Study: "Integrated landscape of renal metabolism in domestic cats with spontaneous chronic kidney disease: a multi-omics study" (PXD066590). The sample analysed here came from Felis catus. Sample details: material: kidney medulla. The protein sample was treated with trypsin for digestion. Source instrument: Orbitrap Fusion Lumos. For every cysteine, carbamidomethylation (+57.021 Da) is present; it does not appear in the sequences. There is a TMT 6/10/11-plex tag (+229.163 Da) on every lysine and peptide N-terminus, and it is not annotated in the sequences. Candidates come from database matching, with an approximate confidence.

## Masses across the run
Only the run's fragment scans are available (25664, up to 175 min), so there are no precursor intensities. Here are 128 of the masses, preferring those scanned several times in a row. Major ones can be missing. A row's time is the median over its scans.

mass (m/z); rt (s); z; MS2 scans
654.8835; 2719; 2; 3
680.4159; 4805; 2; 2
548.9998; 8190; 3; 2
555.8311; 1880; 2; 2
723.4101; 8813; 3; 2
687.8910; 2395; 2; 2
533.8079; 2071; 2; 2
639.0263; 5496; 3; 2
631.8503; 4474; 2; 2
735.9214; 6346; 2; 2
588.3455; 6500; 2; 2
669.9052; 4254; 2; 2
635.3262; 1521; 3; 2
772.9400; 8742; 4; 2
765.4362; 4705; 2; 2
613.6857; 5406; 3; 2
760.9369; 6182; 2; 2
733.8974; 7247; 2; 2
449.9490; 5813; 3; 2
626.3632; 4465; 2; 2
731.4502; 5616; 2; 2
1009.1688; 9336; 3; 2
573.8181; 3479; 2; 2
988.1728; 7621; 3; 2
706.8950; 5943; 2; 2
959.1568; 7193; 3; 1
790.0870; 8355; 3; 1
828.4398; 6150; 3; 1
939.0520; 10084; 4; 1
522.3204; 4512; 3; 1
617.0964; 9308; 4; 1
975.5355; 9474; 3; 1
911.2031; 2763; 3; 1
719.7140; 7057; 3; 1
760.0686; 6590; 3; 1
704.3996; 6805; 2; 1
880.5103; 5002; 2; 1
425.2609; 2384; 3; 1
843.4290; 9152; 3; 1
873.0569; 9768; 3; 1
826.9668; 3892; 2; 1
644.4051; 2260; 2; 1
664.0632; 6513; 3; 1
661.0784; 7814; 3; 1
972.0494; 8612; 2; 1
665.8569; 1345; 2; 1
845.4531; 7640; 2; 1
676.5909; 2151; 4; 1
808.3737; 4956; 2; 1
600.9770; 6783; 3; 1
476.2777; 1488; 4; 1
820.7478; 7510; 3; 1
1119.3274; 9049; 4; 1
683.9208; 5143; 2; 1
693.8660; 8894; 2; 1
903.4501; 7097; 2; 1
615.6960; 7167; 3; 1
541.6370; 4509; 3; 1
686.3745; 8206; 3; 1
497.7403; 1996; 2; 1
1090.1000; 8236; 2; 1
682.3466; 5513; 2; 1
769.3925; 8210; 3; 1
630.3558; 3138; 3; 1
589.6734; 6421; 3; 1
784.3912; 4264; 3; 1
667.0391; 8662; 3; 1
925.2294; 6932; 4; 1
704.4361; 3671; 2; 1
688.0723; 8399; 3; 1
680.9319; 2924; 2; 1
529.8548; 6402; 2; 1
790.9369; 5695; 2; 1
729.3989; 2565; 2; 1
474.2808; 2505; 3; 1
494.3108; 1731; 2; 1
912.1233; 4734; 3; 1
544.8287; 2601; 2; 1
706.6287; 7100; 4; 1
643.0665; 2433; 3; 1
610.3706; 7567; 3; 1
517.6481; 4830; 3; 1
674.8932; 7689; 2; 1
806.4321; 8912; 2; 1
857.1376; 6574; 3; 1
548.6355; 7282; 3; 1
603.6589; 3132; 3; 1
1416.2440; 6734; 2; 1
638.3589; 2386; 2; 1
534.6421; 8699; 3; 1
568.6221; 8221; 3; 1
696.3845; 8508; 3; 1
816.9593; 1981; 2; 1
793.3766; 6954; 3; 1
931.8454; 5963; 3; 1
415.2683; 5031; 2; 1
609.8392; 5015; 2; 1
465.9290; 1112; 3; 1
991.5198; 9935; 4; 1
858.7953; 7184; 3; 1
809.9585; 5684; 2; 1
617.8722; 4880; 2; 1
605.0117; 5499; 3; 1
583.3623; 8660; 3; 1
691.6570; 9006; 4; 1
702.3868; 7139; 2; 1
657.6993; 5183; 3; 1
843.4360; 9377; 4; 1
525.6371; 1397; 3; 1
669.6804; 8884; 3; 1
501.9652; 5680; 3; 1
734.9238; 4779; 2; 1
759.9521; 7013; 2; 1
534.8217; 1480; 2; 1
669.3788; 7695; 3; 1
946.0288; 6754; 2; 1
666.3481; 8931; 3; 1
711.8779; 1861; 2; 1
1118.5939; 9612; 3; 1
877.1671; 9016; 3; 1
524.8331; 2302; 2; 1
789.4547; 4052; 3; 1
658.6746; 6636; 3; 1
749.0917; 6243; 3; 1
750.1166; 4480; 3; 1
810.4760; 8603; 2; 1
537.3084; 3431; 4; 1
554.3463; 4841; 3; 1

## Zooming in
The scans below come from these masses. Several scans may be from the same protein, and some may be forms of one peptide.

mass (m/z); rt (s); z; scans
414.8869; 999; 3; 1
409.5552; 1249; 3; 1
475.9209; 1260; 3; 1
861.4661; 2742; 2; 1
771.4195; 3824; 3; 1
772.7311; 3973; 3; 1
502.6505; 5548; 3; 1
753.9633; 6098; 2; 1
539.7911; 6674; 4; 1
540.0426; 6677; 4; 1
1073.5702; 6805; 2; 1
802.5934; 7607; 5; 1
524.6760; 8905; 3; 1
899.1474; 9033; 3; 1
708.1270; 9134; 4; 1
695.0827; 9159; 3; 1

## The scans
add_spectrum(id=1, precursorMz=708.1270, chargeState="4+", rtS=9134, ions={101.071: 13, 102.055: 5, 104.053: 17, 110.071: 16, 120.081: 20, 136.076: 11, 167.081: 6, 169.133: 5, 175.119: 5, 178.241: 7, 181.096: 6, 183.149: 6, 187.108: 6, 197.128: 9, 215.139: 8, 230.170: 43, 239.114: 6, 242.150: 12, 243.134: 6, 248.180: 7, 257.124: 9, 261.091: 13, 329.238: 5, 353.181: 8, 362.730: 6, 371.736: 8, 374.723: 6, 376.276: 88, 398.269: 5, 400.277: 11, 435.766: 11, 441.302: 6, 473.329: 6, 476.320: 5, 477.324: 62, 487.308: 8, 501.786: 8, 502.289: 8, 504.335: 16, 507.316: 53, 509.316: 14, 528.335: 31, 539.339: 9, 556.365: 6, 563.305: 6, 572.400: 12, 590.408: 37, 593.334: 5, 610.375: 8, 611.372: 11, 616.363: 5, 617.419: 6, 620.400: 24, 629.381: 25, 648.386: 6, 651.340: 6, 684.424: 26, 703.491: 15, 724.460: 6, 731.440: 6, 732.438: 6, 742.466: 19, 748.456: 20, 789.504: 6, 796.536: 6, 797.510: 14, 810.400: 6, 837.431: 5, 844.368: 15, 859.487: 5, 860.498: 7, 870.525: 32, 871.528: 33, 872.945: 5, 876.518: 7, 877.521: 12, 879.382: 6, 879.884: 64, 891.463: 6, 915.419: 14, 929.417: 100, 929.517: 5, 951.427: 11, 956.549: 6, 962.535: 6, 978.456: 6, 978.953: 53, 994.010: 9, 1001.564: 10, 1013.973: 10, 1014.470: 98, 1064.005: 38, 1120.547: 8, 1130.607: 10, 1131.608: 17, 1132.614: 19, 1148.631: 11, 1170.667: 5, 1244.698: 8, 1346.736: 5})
Marked peaks: 929.417 -> b15^2, 1014.470 -> b17^2, 376.276 -> y1, 879.884 -> b14^2, 477.324 -> y2, 978.953 -> b16^2, 230.170 -> cleaved tag, 1064.005 -> b18^2, 590.408 -> y3, 120.081 -> immonium F, 703.491 -> y4, 844.368 -> b13^2, 572.400 -> y3-H2O, 136.076 -> immonium Y, 951.427 -> b7, 197.128 -> int(LT-H2O), 215.139 -> int(LT), 1120.547 -> b19^2, 563.305 -> b3, 102.055 -> immonium E
Best match: AFDESGDGYCRAEAVVAVLLTK, high

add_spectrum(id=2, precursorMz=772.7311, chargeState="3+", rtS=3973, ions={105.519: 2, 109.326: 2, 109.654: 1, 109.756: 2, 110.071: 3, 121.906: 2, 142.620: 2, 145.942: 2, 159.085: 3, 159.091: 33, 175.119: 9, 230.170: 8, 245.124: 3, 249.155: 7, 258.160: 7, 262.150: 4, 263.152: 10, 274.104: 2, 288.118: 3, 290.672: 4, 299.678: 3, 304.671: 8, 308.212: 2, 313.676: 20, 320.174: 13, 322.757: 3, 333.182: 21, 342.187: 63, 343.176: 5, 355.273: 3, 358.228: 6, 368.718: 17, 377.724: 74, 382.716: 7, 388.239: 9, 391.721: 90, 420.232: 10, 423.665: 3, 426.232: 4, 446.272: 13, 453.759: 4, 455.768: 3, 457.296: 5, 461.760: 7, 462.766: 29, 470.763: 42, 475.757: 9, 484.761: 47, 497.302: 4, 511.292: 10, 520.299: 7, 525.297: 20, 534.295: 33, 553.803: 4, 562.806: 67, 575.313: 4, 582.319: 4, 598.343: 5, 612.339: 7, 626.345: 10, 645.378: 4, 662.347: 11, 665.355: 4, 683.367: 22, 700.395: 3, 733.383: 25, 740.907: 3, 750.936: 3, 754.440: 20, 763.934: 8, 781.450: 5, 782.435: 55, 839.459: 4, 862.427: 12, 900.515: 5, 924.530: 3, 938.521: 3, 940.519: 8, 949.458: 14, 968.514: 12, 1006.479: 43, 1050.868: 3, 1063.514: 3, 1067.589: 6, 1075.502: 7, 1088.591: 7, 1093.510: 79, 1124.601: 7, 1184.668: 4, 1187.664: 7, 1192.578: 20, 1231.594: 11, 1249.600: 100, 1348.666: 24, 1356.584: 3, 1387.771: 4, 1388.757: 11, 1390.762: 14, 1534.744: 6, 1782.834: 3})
Marked peaks: 1249.600 -> y13, 391.721 -> b6^2, 1093.510 -> y11, 562.806 -> b9^2, 342.187 -> b5^2, 782.435 -> b6, 484.761 -> b7^2, 1006.479 -> y10, 534.295 -> b8^2, 159.091 -> immonium W, 733.383 -> y7, 1348.666 -> y14, 683.367 -> b5, 333.182 -> b5-H2O^2, 313.676 -> b4^2, 754.440 -> a6, 525.297 -> b3, 1192.578 -> y12, 949.458 -> y9, 446.272 -> y4, 862.427 -> y8, 968.514 -> b7, 662.347 -> y6, 1231.594 -> y13-H2O, 626.345 -> b4, 263.152 -> b3^2, 475.757 -> b7-H2O^2, 388.239 -> b2, 175.119 -> y1, 304.671 -> b4-H2O^2, 940.519 -> a7, 230.170 -> cleaved tag, 382.716 -> b6-H2O^2, 612.339 -> b10^2, 1075.502 -> y11-H2O, 1124.601 -> b9, 1534.744 -> y15, 1067.589 -> b8, 343.176 -> int(GVW), 497.302 -> a3, 262.150 -> y2, 553.803 -> b9-H2O^2, 575.313 -> y5, 665.355 -> b5-H2O, 245.124 -> y2-NH3, 288.118 -> int(SEA), 110.071 -> immonium H, 274.104 -> int(GSE)
Best match: GTHTGVWVGVSGSEASEALSR, high

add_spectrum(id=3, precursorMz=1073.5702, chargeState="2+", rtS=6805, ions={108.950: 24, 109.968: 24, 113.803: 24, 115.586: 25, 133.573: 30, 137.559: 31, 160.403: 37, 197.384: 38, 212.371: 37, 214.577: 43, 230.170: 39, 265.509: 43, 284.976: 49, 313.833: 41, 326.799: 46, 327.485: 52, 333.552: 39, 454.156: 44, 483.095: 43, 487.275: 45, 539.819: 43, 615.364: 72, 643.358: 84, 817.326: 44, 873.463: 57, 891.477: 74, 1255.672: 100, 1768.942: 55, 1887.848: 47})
Marked peaks: 1255.672 -> y11, 643.358 -> b4, 891.477 -> b6, 615.364 -> a4, 873.463 -> b6-H2O, 487.275 -> b2, 230.170 -> cleaved tag
Best match: EQGVTFPSGEVQEQLIR, low

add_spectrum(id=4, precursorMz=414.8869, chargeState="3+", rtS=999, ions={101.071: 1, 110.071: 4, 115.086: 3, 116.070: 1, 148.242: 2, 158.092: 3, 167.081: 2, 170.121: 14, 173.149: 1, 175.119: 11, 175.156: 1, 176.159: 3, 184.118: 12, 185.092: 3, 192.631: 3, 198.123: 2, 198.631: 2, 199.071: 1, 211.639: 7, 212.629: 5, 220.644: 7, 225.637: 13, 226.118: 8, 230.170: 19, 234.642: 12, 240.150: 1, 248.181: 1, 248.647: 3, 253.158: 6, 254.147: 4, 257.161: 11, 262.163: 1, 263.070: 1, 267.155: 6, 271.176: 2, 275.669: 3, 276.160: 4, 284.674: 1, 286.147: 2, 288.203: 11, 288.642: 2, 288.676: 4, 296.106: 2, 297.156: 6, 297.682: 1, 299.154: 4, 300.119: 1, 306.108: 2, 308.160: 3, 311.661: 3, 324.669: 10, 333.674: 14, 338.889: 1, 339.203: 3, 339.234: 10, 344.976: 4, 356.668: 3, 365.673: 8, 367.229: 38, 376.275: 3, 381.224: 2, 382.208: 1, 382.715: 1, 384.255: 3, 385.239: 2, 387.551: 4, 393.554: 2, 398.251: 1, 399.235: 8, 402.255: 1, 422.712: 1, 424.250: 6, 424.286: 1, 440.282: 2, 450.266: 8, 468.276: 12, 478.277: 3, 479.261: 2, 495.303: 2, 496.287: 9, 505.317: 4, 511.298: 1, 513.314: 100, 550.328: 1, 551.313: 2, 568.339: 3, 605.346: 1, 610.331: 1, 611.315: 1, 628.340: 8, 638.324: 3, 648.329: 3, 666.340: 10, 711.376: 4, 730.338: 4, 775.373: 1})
Marked peaks: 513.314 -> y4, 367.229 -> b1, 230.170 -> cleaved tag, 225.637 -> b2-H2O^2, 184.118 -> b1^2, 468.276 -> b2, 234.642 -> b2^2, 175.119 -> y1, 257.161 -> y4^2, 288.203 -> y2, 339.234 -> a1, 666.340 -> b4-CH4SO, 496.287 -> y4-NH3, 628.340 -> y5, 450.266 -> b2-H2O, 365.673 -> b4^2, 226.118 -> int(PQ), 399.235 -> y3-NH3, 110.071 -> immonium H, 730.338 -> b4, 299.154 -> b3-H2O^2, 711.376 -> y6-CH4SO, 308.160 -> b3^2, 356.668 -> b4-H2O^2, 248.647 -> y4-NH3^2, 339.203 -> int(PQL), 158.092 -> y1-NH3, 271.176 -> y2-NH3, 495.303 -> y4-H2O, 440.282 -> a2, 551.313 -> b3-CH4SO, 393.554 -> parent-CH4SO^3, 198.123 -> int(PQ-CO), 398.251 -> y3-H2O, 775.373 -> y6, 611.315 -> y5-NH3, 101.071 -> immonium Q, 263.070 -> int(M[+15.9949]D), 610.331 -> y5-H2O
Best match: HTM[+15.9949]DPQLR, high

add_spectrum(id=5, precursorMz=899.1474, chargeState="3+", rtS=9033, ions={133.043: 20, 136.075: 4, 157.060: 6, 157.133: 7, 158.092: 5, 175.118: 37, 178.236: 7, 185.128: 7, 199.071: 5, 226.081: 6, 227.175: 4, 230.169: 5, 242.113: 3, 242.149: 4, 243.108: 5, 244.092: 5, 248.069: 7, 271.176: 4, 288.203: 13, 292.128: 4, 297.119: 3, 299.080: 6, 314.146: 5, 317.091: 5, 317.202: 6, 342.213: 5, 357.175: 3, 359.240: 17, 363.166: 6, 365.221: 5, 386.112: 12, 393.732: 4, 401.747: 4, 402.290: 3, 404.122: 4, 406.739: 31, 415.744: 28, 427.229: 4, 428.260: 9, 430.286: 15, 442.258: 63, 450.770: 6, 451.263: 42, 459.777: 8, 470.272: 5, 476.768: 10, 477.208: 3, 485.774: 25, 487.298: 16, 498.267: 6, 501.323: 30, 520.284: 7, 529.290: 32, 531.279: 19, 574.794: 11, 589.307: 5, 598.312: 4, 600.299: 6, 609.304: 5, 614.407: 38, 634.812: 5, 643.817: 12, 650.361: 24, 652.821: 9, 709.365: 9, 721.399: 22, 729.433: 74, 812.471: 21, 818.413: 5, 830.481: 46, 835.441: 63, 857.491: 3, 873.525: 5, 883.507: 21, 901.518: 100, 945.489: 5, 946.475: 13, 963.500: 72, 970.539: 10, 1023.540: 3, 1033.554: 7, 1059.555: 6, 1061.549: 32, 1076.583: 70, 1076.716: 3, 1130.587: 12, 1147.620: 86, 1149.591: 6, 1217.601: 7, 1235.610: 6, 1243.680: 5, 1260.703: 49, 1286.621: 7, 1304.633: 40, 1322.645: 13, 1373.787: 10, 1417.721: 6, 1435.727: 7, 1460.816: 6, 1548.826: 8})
Marked peaks: 901.518 -> b7, 1147.620 -> y10, 729.433 -> b5, 963.500 -> y8, 1076.583 -> y9, 835.441 -> y7, 1260.703 -> y11, 830.481 -> b6, 1304.633 -> b11-H2O, 614.407 -> b4, 175.118 -> y1, 1061.549 -> b8, 501.323 -> b3, 650.361 -> y5, 721.399 -> y6, 812.471 -> b6-H2O, 883.507 -> b7-H2O, 133.043 -> immonium C(cam), 359.240 -> y3, 487.298 -> y4, 430.286 -> b2, 946.475 -> y8-NH3, 1322.645 -> b11, 288.203 -> y2, 1373.787 -> y12, 1435.727 -> b12, 1217.601 -> b10-H2O, 248.069 -> int(CS), 185.128 -> int(IA), 1033.554 -> a8, 157.133 -> int(IA-CO), 363.166 -> int(AYQ), 317.202 -> b1, 1460.816 -> y13, 1059.555 -> y9-NH3, 1417.721 -> b12-H2O, 1235.610 -> b10, 818.413 -> y7-NH3, 230.169 -> cleaved tag, 470.272 -> y4-NH3, 243.108 -> int(QN), 873.525 -> a7, 314.146 -> int(QNA), 1243.680 -> y11-NH3, 342.213 -> y3-NH3, 158.092 -> y1-NH3, 427.229 -> int(ALQN), 136.075 -> immonium Y, 292.128 -> int(YQ), 271.176 -> y2-NH3, 242.149 -> int(LQ), 227.175 -> int(LL), 477.208 -> int(QNAY), 402.290 -> a2
Best match: SIALDTACSSSLLALQNAYQAIR, high

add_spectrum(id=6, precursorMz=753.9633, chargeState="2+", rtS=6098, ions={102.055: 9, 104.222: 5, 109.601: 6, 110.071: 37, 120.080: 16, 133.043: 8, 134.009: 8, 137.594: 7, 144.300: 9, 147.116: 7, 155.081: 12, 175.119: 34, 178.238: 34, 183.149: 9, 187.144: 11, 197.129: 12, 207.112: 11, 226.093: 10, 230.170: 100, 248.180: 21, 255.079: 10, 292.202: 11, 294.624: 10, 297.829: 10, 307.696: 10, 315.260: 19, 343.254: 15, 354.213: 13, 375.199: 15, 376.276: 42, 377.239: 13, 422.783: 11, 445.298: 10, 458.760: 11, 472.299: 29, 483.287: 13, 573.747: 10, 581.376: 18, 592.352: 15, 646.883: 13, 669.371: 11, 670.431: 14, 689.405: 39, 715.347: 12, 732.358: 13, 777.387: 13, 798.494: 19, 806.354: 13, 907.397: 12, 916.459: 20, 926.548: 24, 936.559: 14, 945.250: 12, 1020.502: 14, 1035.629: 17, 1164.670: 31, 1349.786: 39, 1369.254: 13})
Marked peaks: 230.170 -> cleaved tag, 175.119 -> y1, 1164.670 -> y10, 472.299 -> b2, 926.548 -> b6, 315.260 -> a1, 798.494 -> b5, 581.376 -> y5, 1035.629 -> y9, 343.254 -> b1, 670.431 -> b4, 936.559 -> y8, 354.213 -> y3-NH3
Best match: LQ[+0.9840]VVQQPLPVR, high

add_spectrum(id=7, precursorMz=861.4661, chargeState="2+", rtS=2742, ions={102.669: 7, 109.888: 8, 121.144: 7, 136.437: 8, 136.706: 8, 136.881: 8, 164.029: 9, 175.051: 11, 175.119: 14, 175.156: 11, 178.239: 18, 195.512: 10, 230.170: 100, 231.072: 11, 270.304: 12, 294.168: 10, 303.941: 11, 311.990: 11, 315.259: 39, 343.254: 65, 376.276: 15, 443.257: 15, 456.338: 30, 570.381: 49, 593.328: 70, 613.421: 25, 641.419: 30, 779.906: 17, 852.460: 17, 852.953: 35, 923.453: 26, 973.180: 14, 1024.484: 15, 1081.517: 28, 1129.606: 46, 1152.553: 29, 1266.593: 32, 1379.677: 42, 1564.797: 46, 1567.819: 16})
Marked peaks: 230.170 -> cleaved tag, 593.328 -> y3, 343.254 -> b1, 570.381 -> b3, 1129.606 -> b9, 1379.677 -> y11, 315.259 -> a1, 852.953 -> parent-NH3^2, 1266.593 -> y10, 641.419 -> b4, 456.338 -> b2, 1152.553 -> y9, 1081.517 -> y8, 923.453 -> y6, 613.421 -> a4, 852.460 -> parent-H2O^2, 1024.484 -> y7, 376.276 -> y1
Best match: ILNAGTNTDGCK, high

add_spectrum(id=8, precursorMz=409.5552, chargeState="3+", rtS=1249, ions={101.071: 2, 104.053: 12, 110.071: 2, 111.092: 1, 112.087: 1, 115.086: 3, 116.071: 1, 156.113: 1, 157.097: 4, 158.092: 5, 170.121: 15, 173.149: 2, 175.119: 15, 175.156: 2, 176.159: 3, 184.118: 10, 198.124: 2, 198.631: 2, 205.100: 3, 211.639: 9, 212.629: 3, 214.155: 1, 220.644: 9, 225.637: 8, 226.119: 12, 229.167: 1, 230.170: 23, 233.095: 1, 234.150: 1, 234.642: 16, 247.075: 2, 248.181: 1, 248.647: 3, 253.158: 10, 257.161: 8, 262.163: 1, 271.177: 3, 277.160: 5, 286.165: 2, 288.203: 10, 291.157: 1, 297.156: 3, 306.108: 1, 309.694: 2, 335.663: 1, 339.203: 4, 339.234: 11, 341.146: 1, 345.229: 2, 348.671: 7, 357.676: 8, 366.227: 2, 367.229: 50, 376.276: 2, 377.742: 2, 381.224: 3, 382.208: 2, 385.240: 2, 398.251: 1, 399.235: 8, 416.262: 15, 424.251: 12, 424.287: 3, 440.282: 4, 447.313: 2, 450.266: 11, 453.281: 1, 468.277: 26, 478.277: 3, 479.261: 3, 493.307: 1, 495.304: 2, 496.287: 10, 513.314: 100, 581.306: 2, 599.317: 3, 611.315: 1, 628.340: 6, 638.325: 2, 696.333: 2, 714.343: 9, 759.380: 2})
Relative to scan 4, the neutral mass is about 16.00 Da lighter. Shared peaks include scan 4's b1^2, b2, b2^2, y1, y2, y4, y4^2 and y5. Moved by the same mass, divided by the ion's charge: that scan's b4 to 714.343, b4^2 to 357.676, y6 to 759.380.
Marked peaks: 513.314 -> y4, 367.229 -> b1, 468.277 -> b2, 230.170 -> cleaved tag, 234.642 -> b2^2, 416.262 -> y3, 175.119 -> y1, 104.053 -> immonium M, 226.119 -> int(PQ), 339.234 -> a1, 450.266 -> b2-H2O, 288.203 -> y2, 496.287 -> y4-NH3, 184.118 -> b1^2, 714.343 -> b4, 257.161 -> y4^2, 225.637 -> b2-H2O^2, 357.676 -> b4^2, 399.235 -> y3-NH3, 348.671 -> b4-H2O^2, 628.340 -> y5, 158.092 -> y1-NH3, 339.203 -> int(PQL), 440.282 -> a2, 205.100 -> int(TM-CO), 248.647 -> y4-NH3^2, 599.317 -> b3, 271.177 -> y2-NH3, 110.071 -> immonium H, 495.304 -> y4-H2O, 696.333 -> b4-H2O, 759.380 -> y6, 198.124 -> int(PQ-CO), 247.075 -> int(MD), 581.306 -> b3-H2O, 101.071 -> immonium Q, 398.251 -> y3-H2O, 112.087 -> immonium R-NH3, 291.157 -> b3-H2O^2, 233.095 -> int(TM), 611.315 -> y5-NH3, 341.146 -> int(DPQ)
Best match: HTMDPQLR, high

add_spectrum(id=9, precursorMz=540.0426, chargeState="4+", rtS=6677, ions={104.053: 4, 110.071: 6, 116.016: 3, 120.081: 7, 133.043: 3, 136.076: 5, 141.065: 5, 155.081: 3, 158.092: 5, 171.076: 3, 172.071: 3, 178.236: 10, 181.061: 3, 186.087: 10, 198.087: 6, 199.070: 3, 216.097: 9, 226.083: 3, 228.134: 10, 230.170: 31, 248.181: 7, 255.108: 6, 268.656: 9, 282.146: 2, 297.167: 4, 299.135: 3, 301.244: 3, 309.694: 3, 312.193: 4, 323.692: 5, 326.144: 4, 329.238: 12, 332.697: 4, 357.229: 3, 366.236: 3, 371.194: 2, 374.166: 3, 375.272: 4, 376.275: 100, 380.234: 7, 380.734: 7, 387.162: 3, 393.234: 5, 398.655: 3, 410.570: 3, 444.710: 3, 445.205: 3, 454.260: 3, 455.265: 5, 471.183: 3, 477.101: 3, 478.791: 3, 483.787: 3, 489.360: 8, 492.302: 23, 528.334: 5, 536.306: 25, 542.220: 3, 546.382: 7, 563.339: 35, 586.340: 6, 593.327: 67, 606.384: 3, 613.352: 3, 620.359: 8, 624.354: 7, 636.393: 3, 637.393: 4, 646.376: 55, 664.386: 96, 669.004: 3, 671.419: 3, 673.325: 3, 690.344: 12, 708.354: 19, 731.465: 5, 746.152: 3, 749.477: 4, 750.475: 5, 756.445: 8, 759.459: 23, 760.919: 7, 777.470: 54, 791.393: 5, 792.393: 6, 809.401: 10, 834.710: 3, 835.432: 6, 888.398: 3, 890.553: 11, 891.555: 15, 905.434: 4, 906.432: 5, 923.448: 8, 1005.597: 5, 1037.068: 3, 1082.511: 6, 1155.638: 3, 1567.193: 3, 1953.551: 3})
Marked peaks: 376.275 -> y1, 664.386 -> b4, 593.327 -> y3, 646.376 -> b4-H2O, 777.470 -> b5, 563.339 -> b3, 230.170 -> cleaved tag, 536.306 -> y2, 759.459 -> b5-H2O, 492.302 -> b2, 708.354 -> y4, 891.555 -> b6 iso1, 329.238 -> b1, 690.344 -> y11^2, 890.553 -> b6, 809.401 -> y5, 186.087 -> int(NA), 228.134 -> int(LN), 268.656 -> y2^2, 216.097 -> int(TN), 923.448 -> y6, 198.087 -> int(TN-H2O), 792.393 -> y5-H2O iso1, 906.432 -> y6-H2O iso1, 750.475 -> a5 iso1, 136.076 -> immonium Y, 791.393 -> y5-H2O, 158.092 -> int(NA-CO), 905.434 -> y6-H2O, 297.167 -> y3^2, 749.477 -> a5, 637.393 -> a4 iso1, 374.166 -> int(GTNT), 636.393 -> a4, 133.043 -> immonium C(cam), 301.244 -> a1
Best match: VYATILNAGTNTDGCK as its M+1 isotope, high

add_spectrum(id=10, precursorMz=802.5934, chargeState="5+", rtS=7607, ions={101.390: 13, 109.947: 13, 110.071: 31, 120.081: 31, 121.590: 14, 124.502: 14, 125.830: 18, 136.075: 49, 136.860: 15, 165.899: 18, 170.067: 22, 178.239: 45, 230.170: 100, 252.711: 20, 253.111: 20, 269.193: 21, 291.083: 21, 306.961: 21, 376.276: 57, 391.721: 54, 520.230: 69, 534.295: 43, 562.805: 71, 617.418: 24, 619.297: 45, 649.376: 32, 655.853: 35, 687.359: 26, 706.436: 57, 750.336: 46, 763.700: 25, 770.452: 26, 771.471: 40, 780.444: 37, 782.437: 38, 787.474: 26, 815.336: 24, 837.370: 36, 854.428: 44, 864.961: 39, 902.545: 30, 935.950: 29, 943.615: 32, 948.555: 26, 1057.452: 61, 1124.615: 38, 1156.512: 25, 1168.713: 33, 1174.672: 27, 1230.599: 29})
Relative to scan 2, the neutral mass is about 1692.76 Da heavier. The peaks in common include that scan's b6, b6^2, b8^2, b9 and b9^2.
Marked peaks: 230.170 -> cleaved tag, 562.805 -> b9^2, 520.230 -> y4, 1057.452 -> y9, 391.721 -> b6^2, 136.075 -> immonium Y, 750.336 -> y6, 619.297 -> y5, 534.295 -> b8^2, 1124.615 -> b9, 782.437 -> b6, 837.370 -> y7, 655.853 -> b11^2, 110.071 -> immonium H, 935.950 -> b17^2, 1156.512 -> y10
Best match: GTHTGVWVGVSGSEASEALSRDPETLVGYSMVGCQR, fairly high

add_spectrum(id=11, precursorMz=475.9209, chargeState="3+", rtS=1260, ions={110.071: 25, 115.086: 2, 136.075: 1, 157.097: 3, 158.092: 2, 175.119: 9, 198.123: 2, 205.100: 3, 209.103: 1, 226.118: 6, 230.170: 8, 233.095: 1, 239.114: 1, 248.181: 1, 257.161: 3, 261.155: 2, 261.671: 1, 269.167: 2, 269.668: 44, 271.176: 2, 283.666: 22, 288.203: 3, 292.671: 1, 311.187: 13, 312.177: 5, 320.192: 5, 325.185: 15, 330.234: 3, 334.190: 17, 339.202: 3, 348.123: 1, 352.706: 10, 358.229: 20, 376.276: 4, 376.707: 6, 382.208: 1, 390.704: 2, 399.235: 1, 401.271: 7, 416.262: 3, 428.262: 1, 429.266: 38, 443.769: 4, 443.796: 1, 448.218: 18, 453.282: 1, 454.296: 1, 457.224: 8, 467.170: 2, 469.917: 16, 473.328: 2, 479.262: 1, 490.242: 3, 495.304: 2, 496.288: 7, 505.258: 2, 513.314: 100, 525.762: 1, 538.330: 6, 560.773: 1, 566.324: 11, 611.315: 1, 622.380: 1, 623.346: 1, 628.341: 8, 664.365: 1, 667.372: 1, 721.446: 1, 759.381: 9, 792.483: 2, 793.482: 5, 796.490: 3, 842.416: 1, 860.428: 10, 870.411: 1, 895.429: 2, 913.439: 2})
Relative to scan 8, this peptide measures about 199.10 Da heavier. Recurring here: scan 8's y1, y2, y3, y4, y4^2, y5 and y6. Moved by the same mass, divided by the ion's charge: that scan's b1 to 566.324 (b3 here), b1^2 to 283.666 (b3^2 here), b2 to 667.372 (b4 here), b2^2 to 334.190 (b4^2 here), b4 to 913.439 (b6 here).
Marked peaks: 513.314 -> y4, 429.266 -> b2, 110.071 -> immonium H, 283.666 -> b3^2, 358.229 -> b1, 448.218 -> b6-H2O^2, 334.190 -> b4^2, 469.917 -> parent-H2O^3, 325.185 -> b4-H2O^2, 566.324 -> b3, 860.428 -> y7, 175.119 -> y1, 759.381 -> y6, 230.170 -> cleaved tag, 457.224 -> b6^2, 628.341 -> y5, 401.271 -> a2, 496.288 -> y4-NH3, 226.118 -> int(PQ), 538.330 -> a3, 339.202 -> int(PQL), 205.100 -> int(TM-CO), 490.242 -> y8-H2O^2, 330.234 -> a1, 288.203 -> y2, 416.262 -> y3, 257.161 -> y4^2, 158.092 -> y1-NH3, 895.429 -> b6-H2O, 390.704 -> b5-H2O^2, 913.439 -> b6, 495.304 -> y4-H2O, 198.123 -> int(PQ-CO), 271.176 -> y2-NH3, 611.315 -> y5-NH3, 842.416 -> y7-H2O, 399.235 -> y3-NH3, 233.095 -> int(TM), 667.372 -> b4, 560.773 -> b8-H2O^2, 209.103 -> int(AH), 525.762 -> y9-H2O^2, 348.123 -> int(TMD), 239.114 -> int(HT)
Best match: QAHTMDPQLR, high

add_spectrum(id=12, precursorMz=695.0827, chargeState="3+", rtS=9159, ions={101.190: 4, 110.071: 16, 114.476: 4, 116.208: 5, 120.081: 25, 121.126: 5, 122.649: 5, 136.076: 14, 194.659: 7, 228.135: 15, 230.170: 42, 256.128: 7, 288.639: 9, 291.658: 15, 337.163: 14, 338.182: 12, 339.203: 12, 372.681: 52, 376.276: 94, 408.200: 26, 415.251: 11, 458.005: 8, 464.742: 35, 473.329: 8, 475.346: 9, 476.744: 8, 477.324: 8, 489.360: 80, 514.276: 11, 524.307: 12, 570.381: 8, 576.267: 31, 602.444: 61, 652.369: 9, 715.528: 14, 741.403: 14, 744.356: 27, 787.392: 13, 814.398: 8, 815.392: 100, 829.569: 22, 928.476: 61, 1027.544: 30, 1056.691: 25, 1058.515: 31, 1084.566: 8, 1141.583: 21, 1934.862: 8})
Marked peaks: 815.392 -> b6, 376.276 -> y1, 489.360 -> y2, 602.444 -> y3, 928.476 -> b7, 230.170 -> cleaved tag, 576.267 -> b3, 1027.544 -> b8, 744.356 -> b5, 1056.691 -> y8, 829.569 -> y5, 1141.583 -> b10, 228.135 -> int(LN), 715.528 -> y4, 787.392 -> a6, 1084.566 -> b9
Best match: GECPAAIVGGLNLLLK, high

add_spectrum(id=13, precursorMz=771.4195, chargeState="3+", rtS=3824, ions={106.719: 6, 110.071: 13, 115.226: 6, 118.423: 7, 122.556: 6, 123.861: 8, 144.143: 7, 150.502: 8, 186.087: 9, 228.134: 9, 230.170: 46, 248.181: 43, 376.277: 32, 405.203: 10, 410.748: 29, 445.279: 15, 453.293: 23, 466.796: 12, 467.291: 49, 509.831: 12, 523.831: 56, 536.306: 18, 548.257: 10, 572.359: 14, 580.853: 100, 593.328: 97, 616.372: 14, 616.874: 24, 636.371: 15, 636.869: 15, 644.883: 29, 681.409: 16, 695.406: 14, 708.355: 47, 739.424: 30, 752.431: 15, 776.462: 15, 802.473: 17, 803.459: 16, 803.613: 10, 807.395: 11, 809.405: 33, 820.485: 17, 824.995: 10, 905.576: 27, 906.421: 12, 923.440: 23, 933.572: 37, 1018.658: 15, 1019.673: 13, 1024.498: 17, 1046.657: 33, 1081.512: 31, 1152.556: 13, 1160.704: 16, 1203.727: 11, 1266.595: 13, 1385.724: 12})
Relative to scan 7, this peptide measures about 590.32 Da heavier. Recurring here: that scan's y1, y3, y6, y7, y8, y9 and y10. Shifted by that mass: scan 7's b1 to 933.572 (b6 here), b2 to 1046.657 (b7 here), b3 to 1160.704 (b8 here).
Marked peaks: 580.853 -> b8^2, 593.328 -> y3, 523.831 -> b7^2, 467.291 -> b6^2, 708.355 -> y4, 230.170 -> cleaved tag, 933.572 -> b6, 1046.657 -> b7, 809.405 -> y5, 376.277 -> y1, 1081.512 -> y8, 410.748 -> b5^2, 644.883 -> b10^2, 905.576 -> a6, 923.440 -> y6, 536.306 -> y2, 1024.498 -> y7, 820.485 -> b5, 802.473 -> b5-H2O, 1160.704 -> b8, 803.459 -> b5-NH3, 636.869 -> b10-NH3^2 iso1, 636.371 -> b10-NH3^2, 752.431 -> b12^2, 1018.658 -> a7, 695.406 -> b11^2, 616.372 -> b9^2, 1266.595 -> y10, 1152.556 -> y9, 906.421 -> y6-NH3, 405.203 -> y5^2, 228.134 -> int(LN), 186.087 -> int(NA)
Best match: RVYATILNAGTNTDGCK, high

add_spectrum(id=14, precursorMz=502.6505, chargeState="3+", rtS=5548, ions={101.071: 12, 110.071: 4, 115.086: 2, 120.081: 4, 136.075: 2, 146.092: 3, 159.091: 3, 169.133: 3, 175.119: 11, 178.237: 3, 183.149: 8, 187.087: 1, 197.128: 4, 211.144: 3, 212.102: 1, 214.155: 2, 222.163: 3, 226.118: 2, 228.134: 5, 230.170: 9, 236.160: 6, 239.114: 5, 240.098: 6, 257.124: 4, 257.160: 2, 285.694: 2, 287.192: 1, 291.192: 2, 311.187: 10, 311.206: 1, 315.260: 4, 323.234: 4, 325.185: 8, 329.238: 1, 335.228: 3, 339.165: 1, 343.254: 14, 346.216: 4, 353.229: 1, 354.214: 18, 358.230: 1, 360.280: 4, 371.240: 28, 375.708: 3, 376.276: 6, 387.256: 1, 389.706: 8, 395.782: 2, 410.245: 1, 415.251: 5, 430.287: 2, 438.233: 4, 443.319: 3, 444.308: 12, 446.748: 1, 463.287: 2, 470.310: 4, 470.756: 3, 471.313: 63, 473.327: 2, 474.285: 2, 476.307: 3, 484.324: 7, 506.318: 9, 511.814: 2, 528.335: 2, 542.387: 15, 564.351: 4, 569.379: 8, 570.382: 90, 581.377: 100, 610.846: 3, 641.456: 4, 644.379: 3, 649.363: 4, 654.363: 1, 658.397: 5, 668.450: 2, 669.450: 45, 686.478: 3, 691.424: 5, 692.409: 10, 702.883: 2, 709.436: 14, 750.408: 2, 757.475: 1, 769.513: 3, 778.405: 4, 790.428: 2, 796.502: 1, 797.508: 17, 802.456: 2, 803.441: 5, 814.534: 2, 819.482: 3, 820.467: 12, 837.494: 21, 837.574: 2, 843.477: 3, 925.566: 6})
Relative to scan 6, the neutral mass is about 0.98 Da lighter. Shared peaks include that scan's b1, y1 and y5. Moved by the same mass: that scan's b2 to 471.313, b4 to 669.450, b5 to 797.508, b6 to 925.566.
Marked peaks: 581.377 -> y5, 570.382 -> b3, 471.313 -> b2, 669.450 -> b4, 371.240 -> y3, 837.494 -> y7, 354.214 -> y3-NH3, 797.508 -> b5, 542.387 -> a3, 709.436 -> y6, 343.254 -> b1, 101.071 -> immonium Q, 820.467 -> y7-NH3, 175.119 -> y1, 692.409 -> y6-NH3, 230.170 -> cleaved tag, 183.149 -> int(PL-CO), 484.324 -> y4, 925.566 -> b6, 228.134 -> int(QV), 315.260 -> a1, 197.128 -> int(PV), 257.124 -> int(QQ), 564.351 -> y5-NH3, 641.456 -> a4, 211.144 -> int(PL), 169.133 -> int(PV-CO), 769.513 -> a5, 443.319 -> a2, 226.118 -> int(QP), 291.192 -> y5^2, 257.160 -> y2-NH3, 353.229 -> y3-H2O
Best match: LQVVQQPLPVR, high

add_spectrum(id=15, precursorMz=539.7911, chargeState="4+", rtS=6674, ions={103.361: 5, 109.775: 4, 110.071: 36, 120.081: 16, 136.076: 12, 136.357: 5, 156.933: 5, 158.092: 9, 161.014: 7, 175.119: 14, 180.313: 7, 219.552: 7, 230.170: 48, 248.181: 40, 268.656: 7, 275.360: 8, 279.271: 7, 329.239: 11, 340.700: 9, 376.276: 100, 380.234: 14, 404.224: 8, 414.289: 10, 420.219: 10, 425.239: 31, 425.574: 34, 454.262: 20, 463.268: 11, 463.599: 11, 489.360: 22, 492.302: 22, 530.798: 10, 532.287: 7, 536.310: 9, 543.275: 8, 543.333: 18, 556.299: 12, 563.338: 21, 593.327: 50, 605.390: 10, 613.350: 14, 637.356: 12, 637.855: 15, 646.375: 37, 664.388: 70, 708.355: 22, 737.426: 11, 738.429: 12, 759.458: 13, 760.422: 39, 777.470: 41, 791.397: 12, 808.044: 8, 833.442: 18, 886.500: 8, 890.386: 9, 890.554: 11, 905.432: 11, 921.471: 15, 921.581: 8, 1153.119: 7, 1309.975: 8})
Relative to scan 13, this peptide measures about 156.10 Da lighter. The peaks in common include that scan's y1, y2, y3 and y4. Shifted by that mass: scan 13's b5 to 664.388 (b4 here), b6 to 777.470 (b5 here), b7 to 890.554 (b6 here).
Marked peaks: 376.276 -> y1, 664.388 -> b4, 593.327 -> y3, 230.170 -> cleaved tag, 777.470 -> b5, 646.375 -> b4-H2O, 492.302 -> b2, 708.355 -> y4, 563.338 -> b3, 759.458 -> b5-H2O, 791.397 -> y5-H2O, 136.076 -> immonium Y, 329.239 -> b1, 905.432 -> y6-H2O, 890.554 -> b6, 536.310 -> y2, 268.656 -> y2^2
Best match: VYATILNAGTNTDGCK, high

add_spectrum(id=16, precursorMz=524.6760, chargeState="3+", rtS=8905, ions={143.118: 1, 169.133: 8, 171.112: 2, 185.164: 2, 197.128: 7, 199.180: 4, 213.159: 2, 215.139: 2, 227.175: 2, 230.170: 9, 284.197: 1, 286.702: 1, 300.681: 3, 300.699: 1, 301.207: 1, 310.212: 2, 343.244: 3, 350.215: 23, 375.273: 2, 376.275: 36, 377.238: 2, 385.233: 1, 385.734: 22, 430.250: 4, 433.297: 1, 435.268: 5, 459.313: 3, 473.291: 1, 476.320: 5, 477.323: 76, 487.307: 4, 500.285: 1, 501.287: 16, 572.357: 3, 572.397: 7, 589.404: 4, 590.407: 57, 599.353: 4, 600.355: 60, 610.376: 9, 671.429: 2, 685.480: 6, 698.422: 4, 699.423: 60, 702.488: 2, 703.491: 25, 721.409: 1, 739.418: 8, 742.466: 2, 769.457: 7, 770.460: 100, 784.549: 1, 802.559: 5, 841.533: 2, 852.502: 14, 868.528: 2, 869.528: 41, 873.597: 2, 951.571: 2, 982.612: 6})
Against scan 1, this peptide measures about 1257.47 Da lighter. Recurring here: scan 1's y1, y2, y3 and y4.
Marked peaks: 770.460 -> b6, 477.323 -> y2, 600.355 -> b4, 699.423 -> b5, 590.407 -> y3, 869.528 -> b7, 376.275 -> y1, 703.491 -> y4, 501.287 -> b3, 230.170 -> cleaved tag, 572.397 -> y3-H2O, 197.128 -> int(LT-H2O), 982.612 -> b8, 685.480 -> y4-H2O, 802.559 -> y5, 199.180 -> int(LL-CO), 430.250 -> b2, 459.313 -> y2-H2O, 572.357 -> a4, 343.244 -> y4-H2O^2, 185.164 -> int(VL-CO), 215.139 -> int(LT), 841.533 -> a7, 227.175 -> int(LL), 671.429 -> a5, 873.597 -> y6, 171.112 -> int(AV), 213.159 -> int(VL), 742.466 -> a6, 301.207 -> b1, 143.118 -> int(AV-CO), 473.291 -> a3, 286.702 -> y3-H2O^2, 784.549 -> y5-H2O, 284.197 -> int(AVL)
Best match: AEAVVAVLLTK, high

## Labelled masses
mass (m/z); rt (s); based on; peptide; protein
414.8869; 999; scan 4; HTM[+15.9949]DPQLR; FASN
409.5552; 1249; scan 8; HTMDPQLR; FASN
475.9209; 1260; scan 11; QAHTMDPQLR; FASN
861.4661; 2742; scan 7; ILNAGTNTDGCK; FASN
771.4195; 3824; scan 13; RVYATILNAGTNTDGCK; FASN
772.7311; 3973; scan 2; GTHTGVWVGVSGSEASEALSR; FASN
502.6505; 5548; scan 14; LQVVQQPLPVR; FASN
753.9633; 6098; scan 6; LQ[+0.9840]VVQQPLPVR; FASN
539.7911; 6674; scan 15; VYATILNAGTNTDGCK; FASN
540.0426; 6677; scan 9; VYATILNAGTNTDGCK as its M+1 isotope; FASN
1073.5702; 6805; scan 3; EQGVTFPSGEVQEQLIR (uncertain); FASN, if the peptide is right
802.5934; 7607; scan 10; GTHTGVWVGVSGSEASEALSRDPETLVGYSMVGCQR; FASN
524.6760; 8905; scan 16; AEAVVAVLLTK; FASN
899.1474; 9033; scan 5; SIALDTACSSSLLALQNAYQAIR; FASN
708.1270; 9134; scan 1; AFDESGDGYCRAEAVVAVLLTK; FASN
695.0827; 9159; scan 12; GECPAAIVGGLNLLLK; FASN

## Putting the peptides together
- Scans 1, 2, 4, 5, 6, 7, 8, 9, 10, 11, 12, 13, 14, 15 and 16: 12 peptides of Fatty acid synthase (FASN, A0ABI7YDG3). These scans cover residues 224-233, 255-290, 307-329, 331-346, 367-388, 394-410 and 527-537 of its 2668 residues. Scan 3 may belong here too.